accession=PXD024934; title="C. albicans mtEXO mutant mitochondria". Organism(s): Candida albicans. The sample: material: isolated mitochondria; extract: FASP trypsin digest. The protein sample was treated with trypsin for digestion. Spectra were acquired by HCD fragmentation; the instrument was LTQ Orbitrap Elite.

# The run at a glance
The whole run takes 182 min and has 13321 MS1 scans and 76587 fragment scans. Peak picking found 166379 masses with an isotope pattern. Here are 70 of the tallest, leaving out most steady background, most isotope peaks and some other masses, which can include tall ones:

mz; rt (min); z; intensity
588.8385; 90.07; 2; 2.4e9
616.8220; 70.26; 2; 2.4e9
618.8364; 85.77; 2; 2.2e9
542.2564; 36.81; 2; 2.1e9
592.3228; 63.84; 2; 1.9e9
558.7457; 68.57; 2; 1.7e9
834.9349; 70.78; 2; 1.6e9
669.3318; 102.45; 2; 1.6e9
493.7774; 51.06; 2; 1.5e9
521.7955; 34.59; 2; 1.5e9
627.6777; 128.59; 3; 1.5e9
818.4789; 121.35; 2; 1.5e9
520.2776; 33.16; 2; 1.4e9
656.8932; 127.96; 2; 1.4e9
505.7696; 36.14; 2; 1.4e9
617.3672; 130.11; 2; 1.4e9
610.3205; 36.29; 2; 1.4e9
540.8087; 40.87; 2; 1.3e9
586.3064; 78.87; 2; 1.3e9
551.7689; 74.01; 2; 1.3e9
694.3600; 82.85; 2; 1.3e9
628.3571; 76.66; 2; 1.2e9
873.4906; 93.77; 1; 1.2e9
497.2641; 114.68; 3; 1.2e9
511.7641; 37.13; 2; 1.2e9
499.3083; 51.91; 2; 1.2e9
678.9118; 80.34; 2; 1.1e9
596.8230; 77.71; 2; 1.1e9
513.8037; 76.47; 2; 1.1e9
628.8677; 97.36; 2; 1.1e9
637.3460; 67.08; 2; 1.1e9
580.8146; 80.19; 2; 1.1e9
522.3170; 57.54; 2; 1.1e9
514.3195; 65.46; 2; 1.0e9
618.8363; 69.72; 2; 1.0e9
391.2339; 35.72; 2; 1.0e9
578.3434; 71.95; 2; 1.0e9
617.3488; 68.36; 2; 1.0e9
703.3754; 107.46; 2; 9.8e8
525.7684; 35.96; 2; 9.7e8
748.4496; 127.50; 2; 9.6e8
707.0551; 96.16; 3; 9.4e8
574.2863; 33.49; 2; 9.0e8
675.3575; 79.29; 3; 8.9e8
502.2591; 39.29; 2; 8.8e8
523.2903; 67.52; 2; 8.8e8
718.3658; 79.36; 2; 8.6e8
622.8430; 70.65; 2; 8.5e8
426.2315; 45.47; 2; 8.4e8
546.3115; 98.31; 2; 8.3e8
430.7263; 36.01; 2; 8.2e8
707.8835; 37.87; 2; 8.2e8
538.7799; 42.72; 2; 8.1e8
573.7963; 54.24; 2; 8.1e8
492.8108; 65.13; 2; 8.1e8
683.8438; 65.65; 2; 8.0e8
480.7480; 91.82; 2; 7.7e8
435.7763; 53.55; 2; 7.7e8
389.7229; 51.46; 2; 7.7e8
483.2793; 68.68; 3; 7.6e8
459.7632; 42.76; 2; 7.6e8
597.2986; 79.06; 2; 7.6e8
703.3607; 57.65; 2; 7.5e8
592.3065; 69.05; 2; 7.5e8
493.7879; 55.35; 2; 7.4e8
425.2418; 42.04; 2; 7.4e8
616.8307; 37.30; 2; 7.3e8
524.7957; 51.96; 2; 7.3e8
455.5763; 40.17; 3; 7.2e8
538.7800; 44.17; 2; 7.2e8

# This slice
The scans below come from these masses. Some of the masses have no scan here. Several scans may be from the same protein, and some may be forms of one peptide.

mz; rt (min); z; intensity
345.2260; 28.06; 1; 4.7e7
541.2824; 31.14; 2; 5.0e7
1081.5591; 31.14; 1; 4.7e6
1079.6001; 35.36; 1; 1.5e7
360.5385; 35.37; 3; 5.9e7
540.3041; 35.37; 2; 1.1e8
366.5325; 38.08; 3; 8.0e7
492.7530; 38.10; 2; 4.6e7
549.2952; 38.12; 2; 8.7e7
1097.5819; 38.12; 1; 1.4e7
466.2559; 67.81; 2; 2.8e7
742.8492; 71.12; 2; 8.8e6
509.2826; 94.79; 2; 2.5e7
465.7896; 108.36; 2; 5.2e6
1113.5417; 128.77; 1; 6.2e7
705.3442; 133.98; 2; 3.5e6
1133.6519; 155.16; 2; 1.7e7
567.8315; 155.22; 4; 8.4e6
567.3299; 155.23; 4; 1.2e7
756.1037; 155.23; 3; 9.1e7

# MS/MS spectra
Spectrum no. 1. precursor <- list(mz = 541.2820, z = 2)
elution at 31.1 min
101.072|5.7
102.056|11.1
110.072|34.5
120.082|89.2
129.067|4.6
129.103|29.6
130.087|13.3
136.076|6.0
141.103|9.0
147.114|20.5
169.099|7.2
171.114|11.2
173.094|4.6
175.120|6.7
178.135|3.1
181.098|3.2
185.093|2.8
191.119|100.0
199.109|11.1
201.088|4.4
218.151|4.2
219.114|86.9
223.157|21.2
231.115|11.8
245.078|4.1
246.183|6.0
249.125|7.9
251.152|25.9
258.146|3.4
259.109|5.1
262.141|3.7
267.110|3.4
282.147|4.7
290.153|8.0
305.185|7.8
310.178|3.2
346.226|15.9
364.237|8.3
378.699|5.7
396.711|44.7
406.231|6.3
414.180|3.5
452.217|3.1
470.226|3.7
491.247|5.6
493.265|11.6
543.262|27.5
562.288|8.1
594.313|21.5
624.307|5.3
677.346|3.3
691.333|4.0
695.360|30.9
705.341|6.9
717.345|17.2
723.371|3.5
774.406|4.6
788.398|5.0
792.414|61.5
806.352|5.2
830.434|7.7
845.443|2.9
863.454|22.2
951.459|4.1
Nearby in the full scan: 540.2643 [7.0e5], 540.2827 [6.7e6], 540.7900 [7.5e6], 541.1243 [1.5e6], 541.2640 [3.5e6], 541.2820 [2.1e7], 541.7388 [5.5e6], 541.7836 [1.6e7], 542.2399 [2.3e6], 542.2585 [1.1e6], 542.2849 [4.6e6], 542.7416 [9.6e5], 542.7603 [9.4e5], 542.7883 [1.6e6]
Peptide matches:
* AFAPTTSTSAK [confident, 99%]
From: Protein transport protein SEC61 subunit alpha (SEC61, Q9P8E3)
Assignments: 120.082 [immonium F], 129.103 [y1-H2O], 130.087 [y1-NH3], 141.103 [int AP-CO], 147.114 [y1], 169.099 [int AP], 171.114 [int PT-CO], 181.098 [int PT-H2O], 191.119 [a2], 199.109 [int PT], 218.151 [y2], 219.114 [b2], 290.153 [b3], 305.185 [y3], 396.711 [y8++], 406.231 [y4], 493.265 [y5], 594.313 [y6], 677.346 [y7-H2O], 695.360 [y7], 774.406 [y8-H2O], 792.414 [y8], 845.443 [y9-H2O], 863.454 [y9]

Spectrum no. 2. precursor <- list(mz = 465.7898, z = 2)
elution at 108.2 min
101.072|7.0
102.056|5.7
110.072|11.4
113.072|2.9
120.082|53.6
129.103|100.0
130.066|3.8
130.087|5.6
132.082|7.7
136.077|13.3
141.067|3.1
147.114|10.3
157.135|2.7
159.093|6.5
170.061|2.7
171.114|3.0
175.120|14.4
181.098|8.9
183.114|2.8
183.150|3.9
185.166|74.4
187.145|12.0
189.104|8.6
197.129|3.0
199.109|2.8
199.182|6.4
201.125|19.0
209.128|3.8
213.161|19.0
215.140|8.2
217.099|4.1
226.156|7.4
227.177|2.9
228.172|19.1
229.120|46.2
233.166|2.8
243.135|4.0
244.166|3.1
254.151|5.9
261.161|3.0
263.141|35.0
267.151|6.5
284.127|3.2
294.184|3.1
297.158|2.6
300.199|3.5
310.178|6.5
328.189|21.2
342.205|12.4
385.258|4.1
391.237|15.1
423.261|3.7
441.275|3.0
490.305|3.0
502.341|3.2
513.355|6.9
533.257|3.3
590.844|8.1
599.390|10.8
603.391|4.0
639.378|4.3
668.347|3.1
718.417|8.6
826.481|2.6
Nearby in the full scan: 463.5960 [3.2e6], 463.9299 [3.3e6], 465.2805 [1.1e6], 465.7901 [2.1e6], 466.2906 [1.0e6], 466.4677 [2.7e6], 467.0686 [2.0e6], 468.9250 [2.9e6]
Peptide matches:
* VLDLVKPF [confident, 98%]
From: Protein transport protein SEC61 subunit alpha (SEC61, Q9P8E3)
Assignments: 120.082 [immonium F], 185.166 [a2], 213.161 [b2], 263.141 [y2], 310.178 [b3-H2O], 328.189 [b3], 342.205 [int LDL], 391.237 [y3], 423.261 [b4-H2O], 441.275 [b4], 490.305 [y4], 603.391 [y5], 718.417 [y6]

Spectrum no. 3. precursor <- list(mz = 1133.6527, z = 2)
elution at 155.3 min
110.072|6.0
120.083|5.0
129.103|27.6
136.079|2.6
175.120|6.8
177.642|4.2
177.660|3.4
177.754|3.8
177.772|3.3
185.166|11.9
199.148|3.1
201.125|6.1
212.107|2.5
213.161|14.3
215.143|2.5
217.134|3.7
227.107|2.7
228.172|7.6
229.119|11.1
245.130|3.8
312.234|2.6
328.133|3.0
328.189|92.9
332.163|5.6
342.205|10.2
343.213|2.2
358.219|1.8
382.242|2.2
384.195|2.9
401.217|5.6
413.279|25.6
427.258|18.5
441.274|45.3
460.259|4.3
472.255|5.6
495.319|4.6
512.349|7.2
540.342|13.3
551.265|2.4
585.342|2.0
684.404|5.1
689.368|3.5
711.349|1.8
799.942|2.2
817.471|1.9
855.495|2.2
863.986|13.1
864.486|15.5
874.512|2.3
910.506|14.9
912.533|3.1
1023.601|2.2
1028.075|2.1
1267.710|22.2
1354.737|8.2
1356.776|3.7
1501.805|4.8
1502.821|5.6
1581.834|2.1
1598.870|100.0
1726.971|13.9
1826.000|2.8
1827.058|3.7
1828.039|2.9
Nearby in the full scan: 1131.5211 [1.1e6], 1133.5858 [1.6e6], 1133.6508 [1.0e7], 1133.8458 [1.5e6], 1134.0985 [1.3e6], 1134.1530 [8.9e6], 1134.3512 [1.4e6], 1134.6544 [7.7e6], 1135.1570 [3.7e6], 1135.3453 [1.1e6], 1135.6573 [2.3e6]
Against scan 2, this peptide measures about 1335.73 Da heavier. Recurring here: that scan's b2, b3 and b4. Moved by the same mass: that scan's y2 to 1598.870 (y14 here), y3 to 1726.971 (y15 here).
Peptide matches:
* VLDLVKPFSPFLPEVIAPER [confident, 99%]
From: Protein transport protein SEC61 subunit alpha (SEC61, Q9P8E3)
Assignments: 120.083 [immonium F], 175.120 [y1], 185.166 [a2], 201.125 [int LD-CO], 213.161 [b2], 217.134 [int PF-CO], 228.172 [int VK], 229.119 [int LD], 245.130 [int PF], 328.189 [b3], 332.163 [int PFS], 342.205 [int LDL], 384.195 [y3-NH3], 401.217 [y3], 413.279 [a4], 441.274 [b4], 460.259 [int KPFS], 472.255 [y4], 512.349 [a5], 540.342 [b5], 585.342 [y5], 684.404 [y6], 689.368 [int PFSPFL], 799.942 [y14++], 863.986 [y15++], 864.486 [y15++ isotope], 910.506 [y8], 1023.601 [y9], 1267.710 [y11], 1354.737 [y12], 1501.805 [y13], 1502.821 [y13 isotope], 1581.834 [y14-NH3], 1598.870 [y14], 1726.971 [y15]

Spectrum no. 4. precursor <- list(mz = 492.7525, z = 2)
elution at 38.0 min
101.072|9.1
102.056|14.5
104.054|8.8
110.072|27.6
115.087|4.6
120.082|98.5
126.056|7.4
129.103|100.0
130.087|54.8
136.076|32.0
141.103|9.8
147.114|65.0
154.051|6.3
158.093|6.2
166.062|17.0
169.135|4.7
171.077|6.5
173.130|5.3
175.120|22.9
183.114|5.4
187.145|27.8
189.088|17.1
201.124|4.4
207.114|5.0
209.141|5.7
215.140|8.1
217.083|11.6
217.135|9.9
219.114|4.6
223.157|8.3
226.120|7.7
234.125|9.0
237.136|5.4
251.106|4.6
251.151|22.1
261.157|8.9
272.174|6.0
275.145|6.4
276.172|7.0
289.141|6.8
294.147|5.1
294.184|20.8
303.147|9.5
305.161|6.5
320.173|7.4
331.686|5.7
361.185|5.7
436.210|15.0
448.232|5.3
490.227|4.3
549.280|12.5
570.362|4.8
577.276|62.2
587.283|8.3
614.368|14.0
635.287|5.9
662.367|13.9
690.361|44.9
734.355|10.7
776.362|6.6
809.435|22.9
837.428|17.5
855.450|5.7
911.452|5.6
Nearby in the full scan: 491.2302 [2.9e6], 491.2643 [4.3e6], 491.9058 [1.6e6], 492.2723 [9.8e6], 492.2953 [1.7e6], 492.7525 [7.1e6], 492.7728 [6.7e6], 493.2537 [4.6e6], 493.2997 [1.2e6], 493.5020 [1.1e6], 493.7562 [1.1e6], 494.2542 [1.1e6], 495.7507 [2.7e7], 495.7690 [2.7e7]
Peptide matches:
* IHVDMQNK [confident, 98%]
From: Protein transport protein SEC61 subunit alpha (SEC61, Q9P8E3)
Assignments: 101.072 [immonium Q], 104.054 [immonium M], 110.072 [immonium H], 129.103 [y1-H2O], 130.087 [y1-NH3], 147.114 [y1], 223.157 [a2], 251.151 [b2], 261.157 [y2], 436.210 [y7++], 635.287 [y5], 734.355 [y6]

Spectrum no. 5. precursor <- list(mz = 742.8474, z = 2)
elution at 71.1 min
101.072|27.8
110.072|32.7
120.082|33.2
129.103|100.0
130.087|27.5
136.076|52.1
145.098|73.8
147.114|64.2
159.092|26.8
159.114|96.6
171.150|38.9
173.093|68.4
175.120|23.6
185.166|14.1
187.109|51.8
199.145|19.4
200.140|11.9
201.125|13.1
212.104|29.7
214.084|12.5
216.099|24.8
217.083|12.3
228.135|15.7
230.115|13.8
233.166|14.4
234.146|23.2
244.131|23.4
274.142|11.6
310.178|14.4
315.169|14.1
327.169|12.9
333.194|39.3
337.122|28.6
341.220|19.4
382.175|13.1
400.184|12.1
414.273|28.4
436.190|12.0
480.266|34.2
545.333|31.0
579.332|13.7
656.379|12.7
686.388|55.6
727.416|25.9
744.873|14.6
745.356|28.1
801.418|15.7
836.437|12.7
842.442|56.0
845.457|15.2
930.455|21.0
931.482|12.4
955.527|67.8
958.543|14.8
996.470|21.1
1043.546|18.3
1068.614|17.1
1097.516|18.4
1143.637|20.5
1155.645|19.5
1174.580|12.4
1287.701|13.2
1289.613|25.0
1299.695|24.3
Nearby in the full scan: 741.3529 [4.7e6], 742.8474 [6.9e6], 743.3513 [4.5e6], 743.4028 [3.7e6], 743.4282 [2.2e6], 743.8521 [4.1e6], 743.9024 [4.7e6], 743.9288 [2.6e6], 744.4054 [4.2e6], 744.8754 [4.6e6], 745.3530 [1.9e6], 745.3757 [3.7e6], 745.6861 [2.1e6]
Peptide matches:
* TATNTC[Carbamidomethyl]EQVFWK [confident, 99%]
From: Protein transport protein SEC61 subunit alpha (SEC61, Q9P8E3)
Assignments: 101.072 [immonium Q], 120.082 [immonium F], 129.103 [y1-H2O], 130.087 [y1-NH3], 145.098 [a2], 147.114 [y1], 159.092 [immonium W], 173.093 [b2], 274.142 [b3], 333.194 [y2], 480.266 [y3], 579.332 [y4], 836.437 [y6], 996.470 [y7], 1097.516 [y8]

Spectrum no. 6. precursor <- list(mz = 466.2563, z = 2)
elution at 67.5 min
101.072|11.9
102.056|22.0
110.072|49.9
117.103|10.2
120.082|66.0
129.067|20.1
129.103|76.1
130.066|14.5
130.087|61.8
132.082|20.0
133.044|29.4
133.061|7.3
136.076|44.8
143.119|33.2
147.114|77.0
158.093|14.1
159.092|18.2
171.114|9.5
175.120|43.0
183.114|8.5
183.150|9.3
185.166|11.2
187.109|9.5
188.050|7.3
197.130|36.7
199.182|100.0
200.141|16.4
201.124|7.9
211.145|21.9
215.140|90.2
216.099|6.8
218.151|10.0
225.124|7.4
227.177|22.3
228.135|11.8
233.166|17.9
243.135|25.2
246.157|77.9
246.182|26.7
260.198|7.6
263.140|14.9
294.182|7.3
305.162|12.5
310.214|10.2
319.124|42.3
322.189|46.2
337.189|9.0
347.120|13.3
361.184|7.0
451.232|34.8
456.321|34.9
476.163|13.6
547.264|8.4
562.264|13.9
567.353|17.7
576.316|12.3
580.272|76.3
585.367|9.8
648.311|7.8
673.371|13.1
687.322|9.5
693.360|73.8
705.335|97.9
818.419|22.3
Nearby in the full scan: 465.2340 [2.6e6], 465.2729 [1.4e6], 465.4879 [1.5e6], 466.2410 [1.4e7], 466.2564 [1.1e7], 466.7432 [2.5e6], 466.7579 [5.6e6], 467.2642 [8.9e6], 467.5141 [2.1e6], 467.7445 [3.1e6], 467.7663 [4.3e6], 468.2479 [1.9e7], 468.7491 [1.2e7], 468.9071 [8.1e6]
Peptide matches:
* LLGTWDAR [confident, 99%]
From: Protein transport protein SEC61 subunit alpha (SEC61, Q9P8E3)
Assignments: 158.093 [y1-NH3], 159.092 [immonium W], 175.120 [y1], 199.182 [a2], 227.177 [b2], 246.157 [y2], 361.184 [y3], 547.264 [y4], 648.311 [y5], 687.322 [y6-H2O], 705.335 [y6], 818.419 [y7]

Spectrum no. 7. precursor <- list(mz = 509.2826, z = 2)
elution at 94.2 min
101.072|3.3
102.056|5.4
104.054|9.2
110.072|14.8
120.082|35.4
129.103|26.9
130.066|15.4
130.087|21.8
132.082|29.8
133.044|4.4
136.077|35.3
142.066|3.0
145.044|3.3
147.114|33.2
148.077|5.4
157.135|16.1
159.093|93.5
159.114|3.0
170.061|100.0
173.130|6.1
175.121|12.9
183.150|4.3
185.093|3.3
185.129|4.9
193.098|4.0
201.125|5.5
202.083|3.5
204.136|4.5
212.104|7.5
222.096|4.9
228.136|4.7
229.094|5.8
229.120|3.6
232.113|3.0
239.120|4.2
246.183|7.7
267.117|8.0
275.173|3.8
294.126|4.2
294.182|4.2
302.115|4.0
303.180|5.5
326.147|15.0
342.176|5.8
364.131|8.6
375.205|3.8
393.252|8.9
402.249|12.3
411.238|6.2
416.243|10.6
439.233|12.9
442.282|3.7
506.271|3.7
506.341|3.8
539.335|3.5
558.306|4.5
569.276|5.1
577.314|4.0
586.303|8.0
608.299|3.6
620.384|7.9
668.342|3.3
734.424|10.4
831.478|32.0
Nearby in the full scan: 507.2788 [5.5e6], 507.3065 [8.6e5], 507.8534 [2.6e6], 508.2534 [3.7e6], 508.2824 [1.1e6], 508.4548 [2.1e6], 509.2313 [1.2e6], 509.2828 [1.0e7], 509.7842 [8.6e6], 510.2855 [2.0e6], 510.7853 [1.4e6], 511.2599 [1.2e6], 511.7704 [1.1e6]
Peptide matches:
* WPNNLFVK [confident, 99%]
From: Protein transport protein SEC61 subunit alpha (SEC61, Q9P8E3)
Assignments: 120.082 [immonium F], 129.103 [y1-H2O], 130.087 [y1-NH3], 147.114 [y1], 159.093 [immonium W], 246.183 [y2], 326.147 [int PNN], 375.205 [int NLF], 393.252 [y3], 416.243 [y7++], 439.233 [int PNNL], 506.341 [y4], 586.303 [int PNNLF], 620.384 [y5], 734.424 [y6], 831.478 [y7]

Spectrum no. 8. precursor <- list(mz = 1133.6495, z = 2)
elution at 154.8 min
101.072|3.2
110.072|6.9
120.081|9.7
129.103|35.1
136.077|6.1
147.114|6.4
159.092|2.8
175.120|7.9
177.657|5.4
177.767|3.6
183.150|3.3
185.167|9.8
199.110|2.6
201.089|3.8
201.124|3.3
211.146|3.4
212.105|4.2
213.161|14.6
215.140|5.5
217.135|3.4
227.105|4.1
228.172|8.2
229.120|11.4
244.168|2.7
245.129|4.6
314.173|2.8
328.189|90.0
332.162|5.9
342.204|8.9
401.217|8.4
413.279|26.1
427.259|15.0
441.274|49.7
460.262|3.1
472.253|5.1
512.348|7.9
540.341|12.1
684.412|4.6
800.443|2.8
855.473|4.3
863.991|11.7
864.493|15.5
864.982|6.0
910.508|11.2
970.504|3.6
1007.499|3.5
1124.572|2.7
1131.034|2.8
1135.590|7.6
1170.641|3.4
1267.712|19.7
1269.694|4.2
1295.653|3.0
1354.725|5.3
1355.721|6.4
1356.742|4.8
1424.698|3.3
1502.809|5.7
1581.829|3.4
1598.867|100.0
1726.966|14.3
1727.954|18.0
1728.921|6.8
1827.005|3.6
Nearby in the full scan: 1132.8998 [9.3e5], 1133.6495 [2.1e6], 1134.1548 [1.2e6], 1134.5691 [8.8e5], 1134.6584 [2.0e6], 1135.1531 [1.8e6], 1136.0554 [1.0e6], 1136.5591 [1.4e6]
Same precursor as scan 3. The peaks in common include scan 3's y3, y4, y6, y8, y11, y14, y15 and y15++.
Peptide matches:
* VLDLVKPFSPFLPEVIAPER [confident, 99%]
From: Protein transport protein SEC61 subunit alpha (SEC61, Q9P8E3)
Assignments: 120.081 [immonium F], 175.120 [y1], 183.150 [int LP-CO], 185.167 [a2], 199.110 [int PE-CO], 201.124 [int LD-CO], 211.146 [int LP], 213.161 [b2], 217.135 [int PF-CO], 227.105 [int PE], 228.172 [int VK], 229.120 [int LD], 245.129 [int PF], 328.189 [b3], 332.162 [int PFS], 342.204 [int LDL], 401.217 [y3], 413.279 [a4], 441.274 [b4], 472.253 [y4], 512.348 [a5], 540.341 [b5], 684.412 [y6], 855.473 [y15-NH3++], 863.991 [y15++], 864.493 [y15++ isotope], 910.508 [y8], 1267.712 [y11], 1581.829 [y14-NH3], 1598.867 [y14], 1726.966 [y15]

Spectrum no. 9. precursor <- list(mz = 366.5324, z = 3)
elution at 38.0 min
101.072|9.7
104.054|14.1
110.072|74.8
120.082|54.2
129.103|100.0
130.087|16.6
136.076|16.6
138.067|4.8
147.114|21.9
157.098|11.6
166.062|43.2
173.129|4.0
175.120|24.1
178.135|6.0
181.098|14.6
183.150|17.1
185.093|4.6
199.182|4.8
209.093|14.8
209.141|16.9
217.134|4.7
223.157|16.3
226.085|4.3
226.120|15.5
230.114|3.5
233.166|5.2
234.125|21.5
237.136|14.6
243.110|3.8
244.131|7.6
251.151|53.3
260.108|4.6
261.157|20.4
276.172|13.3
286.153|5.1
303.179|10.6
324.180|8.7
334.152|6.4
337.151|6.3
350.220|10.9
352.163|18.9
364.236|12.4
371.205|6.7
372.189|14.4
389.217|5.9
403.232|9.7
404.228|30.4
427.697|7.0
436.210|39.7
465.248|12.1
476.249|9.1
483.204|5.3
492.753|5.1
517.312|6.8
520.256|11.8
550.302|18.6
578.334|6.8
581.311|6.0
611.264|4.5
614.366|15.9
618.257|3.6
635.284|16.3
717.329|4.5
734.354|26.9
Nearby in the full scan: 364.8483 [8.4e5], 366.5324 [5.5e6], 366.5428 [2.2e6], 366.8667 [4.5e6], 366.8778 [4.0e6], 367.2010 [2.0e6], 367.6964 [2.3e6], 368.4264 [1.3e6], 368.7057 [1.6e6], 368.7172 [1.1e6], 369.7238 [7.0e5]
Compared with scan 4, this peptide measures about 113.08 Da heavier. The two peak together, so the shorter may have broken off the longer in the ion source. The peaks in common include scan 4's y1, y2, y5, y6 and y7++. Moved by the same mass: scan 4's b2 to 364.236 (b3 here).
Peptide matches:
* IIHVDMQNK [confident, 99%]
From: Protein transport protein SEC61 subunit alpha (SEC61, Q9P8E3)
Assignments: 101.072 [immonium Q], 104.054 [immonium M], 110.072 [immonium H], 129.103 [y1-H2O], 130.087 [y1-NH3], 147.114 [y1], 199.182 [a2], 244.131 [y2-NH3], 261.157 [y2], 350.220 [int IHV], 352.163 [int HVD], 364.236 [b3], 371.205 [y3-H2O], 372.189 [y3-NH3], 389.217 [y3], 427.697 [y7-NH3++], 436.210 [y7++], 465.248 [int IHVD], 483.204 [int HVDM], 492.753 [y8++], 520.256 [y4], 578.334 [b5], 618.257 [y5-NH3], 635.284 [y5], 717.329 [y6-NH3], 734.354 [y6]

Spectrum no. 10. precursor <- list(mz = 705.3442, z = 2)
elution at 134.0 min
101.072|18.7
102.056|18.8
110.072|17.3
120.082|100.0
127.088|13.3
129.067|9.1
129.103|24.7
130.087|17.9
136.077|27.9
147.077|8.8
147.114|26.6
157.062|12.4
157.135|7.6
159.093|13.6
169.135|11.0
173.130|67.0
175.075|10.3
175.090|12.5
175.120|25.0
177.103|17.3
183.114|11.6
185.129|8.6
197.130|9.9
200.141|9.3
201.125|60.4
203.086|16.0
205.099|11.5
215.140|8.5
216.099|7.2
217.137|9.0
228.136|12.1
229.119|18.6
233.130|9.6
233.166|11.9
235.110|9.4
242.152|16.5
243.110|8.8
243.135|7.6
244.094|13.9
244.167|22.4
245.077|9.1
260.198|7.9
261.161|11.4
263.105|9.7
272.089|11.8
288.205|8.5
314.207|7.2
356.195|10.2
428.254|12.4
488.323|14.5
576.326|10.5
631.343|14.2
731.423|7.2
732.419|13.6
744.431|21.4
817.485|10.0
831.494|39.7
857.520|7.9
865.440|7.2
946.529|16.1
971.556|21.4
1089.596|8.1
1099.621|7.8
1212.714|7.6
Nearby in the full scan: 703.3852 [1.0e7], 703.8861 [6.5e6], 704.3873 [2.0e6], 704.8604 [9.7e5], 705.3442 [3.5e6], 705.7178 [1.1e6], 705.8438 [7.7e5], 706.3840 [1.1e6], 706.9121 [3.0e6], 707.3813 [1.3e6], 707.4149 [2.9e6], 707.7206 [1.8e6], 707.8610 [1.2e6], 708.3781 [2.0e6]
Peptide matches:
* SSDSSDPLFWLR [likely, 80%]
From: Protein transport protein SEC61 subunit alpha (SEC61, Q9P8E3), if the peptide is right
Assignments: 120.082 [immonium F], 147.077 [a2], 157.062 [b2-H2O], 159.093 [immonium W], 175.075 [b2], 175.120 [y1], 272.089 [b3-H2O], 288.205 [y2], 831.494 [y6], 946.529 [y7]

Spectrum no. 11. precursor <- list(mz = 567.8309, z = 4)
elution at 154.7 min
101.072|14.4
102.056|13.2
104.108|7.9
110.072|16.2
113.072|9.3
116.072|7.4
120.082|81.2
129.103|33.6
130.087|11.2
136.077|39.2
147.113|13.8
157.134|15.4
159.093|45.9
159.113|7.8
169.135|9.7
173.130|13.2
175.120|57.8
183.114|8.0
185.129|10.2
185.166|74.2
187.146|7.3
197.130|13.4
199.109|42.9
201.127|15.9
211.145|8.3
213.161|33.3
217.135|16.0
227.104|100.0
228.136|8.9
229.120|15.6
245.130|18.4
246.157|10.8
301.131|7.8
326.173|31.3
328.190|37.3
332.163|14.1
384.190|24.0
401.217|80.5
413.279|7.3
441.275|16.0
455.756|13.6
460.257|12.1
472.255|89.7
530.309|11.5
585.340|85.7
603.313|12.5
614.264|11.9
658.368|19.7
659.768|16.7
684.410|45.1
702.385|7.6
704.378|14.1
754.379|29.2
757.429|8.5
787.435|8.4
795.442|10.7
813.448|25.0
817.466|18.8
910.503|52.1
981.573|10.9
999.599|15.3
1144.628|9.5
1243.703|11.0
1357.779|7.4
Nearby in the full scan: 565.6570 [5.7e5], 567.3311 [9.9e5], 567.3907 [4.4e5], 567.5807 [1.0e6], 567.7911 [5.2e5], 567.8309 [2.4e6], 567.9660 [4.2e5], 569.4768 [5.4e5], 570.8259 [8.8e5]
Peptide matches:
* VLDLVKPFSPFLPEVIAPER at M+2 [confident, 99%]
From: Protein transport protein SEC61 subunit alpha (SEC61, Q9P8E3)
Assignments: 102.056 [immonium E], 120.082 [immonium F], 157.134 [int IA-CO], 175.120 [y1], 185.129 [int IA], 185.166 [a2], 199.109 [int PE-CO], 211.145 [int LP], 213.161 [b2], 217.135 [int PF-CO], 227.104 [int PE], 229.120 [int LD], 245.130 [int PF], 326.173 [int PEV], 328.190 [b3], 332.163 [int PFS], 384.190 [y3-NH3], 401.217 [y3], 413.279 [a4], 441.275 [b4], 455.756 [y8++], 460.257 [int KPFS], 472.255 [y4], 585.340 [y5], 684.410 [y6], 795.442 [y7-H2O], 813.448 [y7], 910.503 [y8], 981.573 [b9-H2O], 999.599 [b9], 1243.703 [b11]

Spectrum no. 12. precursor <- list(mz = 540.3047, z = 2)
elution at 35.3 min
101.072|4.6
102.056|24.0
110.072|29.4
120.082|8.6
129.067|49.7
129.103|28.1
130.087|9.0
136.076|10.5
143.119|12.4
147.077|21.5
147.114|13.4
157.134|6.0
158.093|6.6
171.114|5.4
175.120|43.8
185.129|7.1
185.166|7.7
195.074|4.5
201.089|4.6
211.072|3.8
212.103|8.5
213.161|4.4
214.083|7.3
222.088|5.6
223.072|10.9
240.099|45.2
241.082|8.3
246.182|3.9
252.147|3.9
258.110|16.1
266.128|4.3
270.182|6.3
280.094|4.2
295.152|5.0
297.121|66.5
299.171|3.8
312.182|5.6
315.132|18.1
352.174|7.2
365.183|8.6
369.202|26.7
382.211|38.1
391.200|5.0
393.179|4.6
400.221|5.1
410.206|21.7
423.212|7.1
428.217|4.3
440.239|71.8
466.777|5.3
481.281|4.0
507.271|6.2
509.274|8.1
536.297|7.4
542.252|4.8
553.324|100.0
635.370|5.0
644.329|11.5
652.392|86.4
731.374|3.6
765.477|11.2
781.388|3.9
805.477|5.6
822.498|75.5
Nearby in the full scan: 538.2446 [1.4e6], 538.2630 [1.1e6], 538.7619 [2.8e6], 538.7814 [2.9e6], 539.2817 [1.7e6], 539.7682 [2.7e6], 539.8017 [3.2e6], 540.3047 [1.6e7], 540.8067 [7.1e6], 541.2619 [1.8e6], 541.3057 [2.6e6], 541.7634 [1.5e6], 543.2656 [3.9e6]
Peptide matches:
* EQGLVIAGHR [confident, 99%]
From: Protein transport protein SEC61 subunit alpha (SEC61, Q9P8E3)
Assignments: 101.072 [immonium Q], 102.056 [a1], 110.072 [immonium H], 129.067 [int AG], 143.119 [int GL-CO], 157.134 [int IA-CO], 158.093 [y1-NH3], 171.114 [int GL], 175.120 [y1], 185.129 [int IA], 185.166 [int LV-CO], 213.161 [int LV], 240.099 [b2-H2O], 241.082 [b2-NH3], 258.110 [b2], 266.128 [int AGH], 270.182 [int GLV], 295.152 [y2-NH3], 297.121 [b3-H2O], 299.171 [int QGL], 312.182 [y2], 315.132 [b3], 352.174 [y3-NH3], 369.202 [y3], 400.221 [a4], 410.206 [b4-H2O], 423.212 [y4-NH3], 428.217 [b4], 440.239 [y4], 509.274 [b5-H2O], 536.297 [y5-NH3], 553.324 [y5], 635.370 [y6-NH3], 652.392 [y6], 765.477 [y7], 805.477 [y8-NH3], 822.498 [y8]

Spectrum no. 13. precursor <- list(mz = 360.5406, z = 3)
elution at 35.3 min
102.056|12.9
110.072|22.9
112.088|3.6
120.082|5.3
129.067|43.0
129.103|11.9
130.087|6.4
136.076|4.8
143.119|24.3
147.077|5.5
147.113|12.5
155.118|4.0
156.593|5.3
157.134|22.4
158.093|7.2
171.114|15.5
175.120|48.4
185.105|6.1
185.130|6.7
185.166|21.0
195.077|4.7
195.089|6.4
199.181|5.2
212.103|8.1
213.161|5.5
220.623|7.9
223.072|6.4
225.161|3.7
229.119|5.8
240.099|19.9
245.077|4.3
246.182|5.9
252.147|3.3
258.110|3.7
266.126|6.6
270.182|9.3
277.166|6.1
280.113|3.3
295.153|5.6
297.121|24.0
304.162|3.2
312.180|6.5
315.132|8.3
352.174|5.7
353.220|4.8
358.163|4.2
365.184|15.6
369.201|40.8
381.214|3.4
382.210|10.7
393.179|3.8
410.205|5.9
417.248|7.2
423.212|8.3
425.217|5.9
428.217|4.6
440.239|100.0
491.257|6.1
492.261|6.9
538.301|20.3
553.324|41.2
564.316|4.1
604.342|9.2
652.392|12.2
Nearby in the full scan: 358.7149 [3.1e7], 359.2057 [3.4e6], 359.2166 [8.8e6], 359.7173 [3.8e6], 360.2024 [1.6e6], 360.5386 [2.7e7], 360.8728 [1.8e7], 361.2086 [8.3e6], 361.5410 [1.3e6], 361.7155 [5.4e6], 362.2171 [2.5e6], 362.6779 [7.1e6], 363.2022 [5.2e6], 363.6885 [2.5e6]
The same neutral mass as scan 12, at another charge and at about the same time. Recurring here: scan 12's b3, b4, y1, y2, y3, y4, y5 and y6.
Peptide matches:
* EQGLVIAGHR [probable, 90%]
From: Protein transport protein SEC61 subunit alpha (SEC61, Q9P8E3)
Assignments: 102.056 [a1], 110.072 [immonium H], 112.088 [immonium R-NH3], 129.067 [int AG], 143.119 [int GL-CO], 156.593 [y2++], 157.134 [int IA-CO], 158.093 [y1-NH3], 171.114 [int GL], 175.120 [y1], 185.105 [y3++], 185.130 [int IA], 185.166 [int LV-CO], 195.089 [int GH], 213.161 [int LV], 220.623 [y4++], 240.099 [b2-H2O], 258.110 [b2], 266.126 [int AGH], 270.182 [int GLV], 277.166 [y5++], 295.153 [y2-NH3], 297.121 [b3-H2O], 312.180 [y2], 315.132 [b3], 352.174 [y3-NH3], 369.201 [y3], 410.205 [b4-H2O], 423.212 [y4-NH3], 428.217 [b4], 440.239 [y4], 553.324 [y5], 652.392 [y6]

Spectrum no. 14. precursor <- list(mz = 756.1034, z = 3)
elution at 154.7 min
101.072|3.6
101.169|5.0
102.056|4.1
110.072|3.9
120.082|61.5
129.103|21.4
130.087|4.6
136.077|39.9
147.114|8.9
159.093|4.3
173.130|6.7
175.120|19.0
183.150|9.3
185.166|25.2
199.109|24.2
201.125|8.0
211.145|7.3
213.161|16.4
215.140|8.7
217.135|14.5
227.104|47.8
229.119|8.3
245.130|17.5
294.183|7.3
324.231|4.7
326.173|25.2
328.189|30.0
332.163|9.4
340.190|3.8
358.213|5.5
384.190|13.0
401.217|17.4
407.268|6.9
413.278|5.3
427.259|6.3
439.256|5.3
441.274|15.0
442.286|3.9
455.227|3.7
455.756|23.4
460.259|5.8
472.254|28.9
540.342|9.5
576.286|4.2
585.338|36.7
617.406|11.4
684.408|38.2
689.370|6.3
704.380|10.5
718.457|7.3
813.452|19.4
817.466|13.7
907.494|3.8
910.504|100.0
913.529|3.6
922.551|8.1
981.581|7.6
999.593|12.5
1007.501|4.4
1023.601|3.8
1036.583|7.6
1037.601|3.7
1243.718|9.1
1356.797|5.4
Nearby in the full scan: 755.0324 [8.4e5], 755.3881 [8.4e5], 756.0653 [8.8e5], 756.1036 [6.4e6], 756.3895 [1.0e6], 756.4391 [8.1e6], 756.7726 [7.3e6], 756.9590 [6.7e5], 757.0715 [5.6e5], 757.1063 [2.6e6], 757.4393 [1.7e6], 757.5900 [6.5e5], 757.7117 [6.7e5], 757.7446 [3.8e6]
Same neutral mass as scan 3, at another charge. Shared peaks include scan 3's b4, b5, y1, y3, y4, y5, y6 and y8.
Peptide matches:
* VLDLVKPFSPFLPEVIAPER [confident, 99%]
From: Protein transport protein SEC61 subunit alpha (SEC61, Q9P8E3)
Assignments: 102.056 [immonium E], 120.082 [immonium F], 175.120 [y1], 183.150 [int LP-CO], 185.166 [a2], 199.109 [int PE-CO], 201.125 [int LD-CO], 211.145 [int LP], 213.161 [b2], 217.135 [int PF-CO], 227.104 [int PE], 229.119 [int LD], 245.130 [int PF], 326.173 [int PEV], 328.189 [b3], 332.163 [int PFS], 340.190 [int LPE], 358.213 [int PFL], 384.190 [y3-NH3], 401.217 [y3], 413.278 [a4], 439.256 [int LPEV], 441.274 [b4], 455.227 [y4-NH3], 455.756 [y8++], 460.259 [int KPFS], 472.254 [y4], 540.342 [b5], 576.286 [int PFSPF], 585.338 [y5], 684.408 [y6], 689.370 [int PFSPFL], 813.452 [y7], 910.504 [y8], 981.581 [b9-H2O], 999.593 [b9], 1243.718 [b11], 1356.797 [b12]

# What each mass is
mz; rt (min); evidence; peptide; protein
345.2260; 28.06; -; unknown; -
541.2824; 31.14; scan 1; AFAPTTSTSAK; SEC61
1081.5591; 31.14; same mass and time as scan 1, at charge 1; AFAPTTSTSAK; SEC61
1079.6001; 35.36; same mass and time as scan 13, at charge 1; EQGLVIAGHR; SEC61
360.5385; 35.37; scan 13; EQGLVIAGHR; SEC61
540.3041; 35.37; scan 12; EQGLVIAGHR; SEC61
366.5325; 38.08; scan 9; IIHVDMQNK; SEC61
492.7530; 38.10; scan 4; IHVDMQNK; SEC61
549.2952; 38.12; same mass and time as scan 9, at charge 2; IIHVDMQNK; SEC61
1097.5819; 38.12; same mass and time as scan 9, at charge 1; IIHVDMQNK; SEC61
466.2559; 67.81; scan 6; LLGTWDAR; SEC61
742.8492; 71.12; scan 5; TATNTC[Carbamidomethyl]EQVFWK; SEC61
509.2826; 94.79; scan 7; WPNNLFVK; SEC61
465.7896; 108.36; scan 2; VLDLVKPF; SEC61
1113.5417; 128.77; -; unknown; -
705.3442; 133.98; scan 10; SSDSSDPLFWLR (uncertain); SEC61, if the peptide is right
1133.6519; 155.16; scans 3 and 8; VLDLVKPFSPFLPEVIAPER; SEC61
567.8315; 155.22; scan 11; VLDLVKPFSPFLPEVIAPER at M+2; SEC61
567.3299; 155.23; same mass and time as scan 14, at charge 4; VLDLVKPFSPFLPEVIAPER; SEC61
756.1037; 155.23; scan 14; VLDLVKPFSPFLPEVIAPER; SEC61

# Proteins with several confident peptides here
- Scans 1, 2, 3, 4, 5, 6, 7, 8, 9, 11, 12, 13 and 14: 9 peptides of Protein transport protein SEC61 subunit alpha (SEC61, Q9P8E3). These scans cover residues 6-25, 100-108, 185-207, 314-329 and 396-405 of its 479 residues. Scan 10 may belong here too.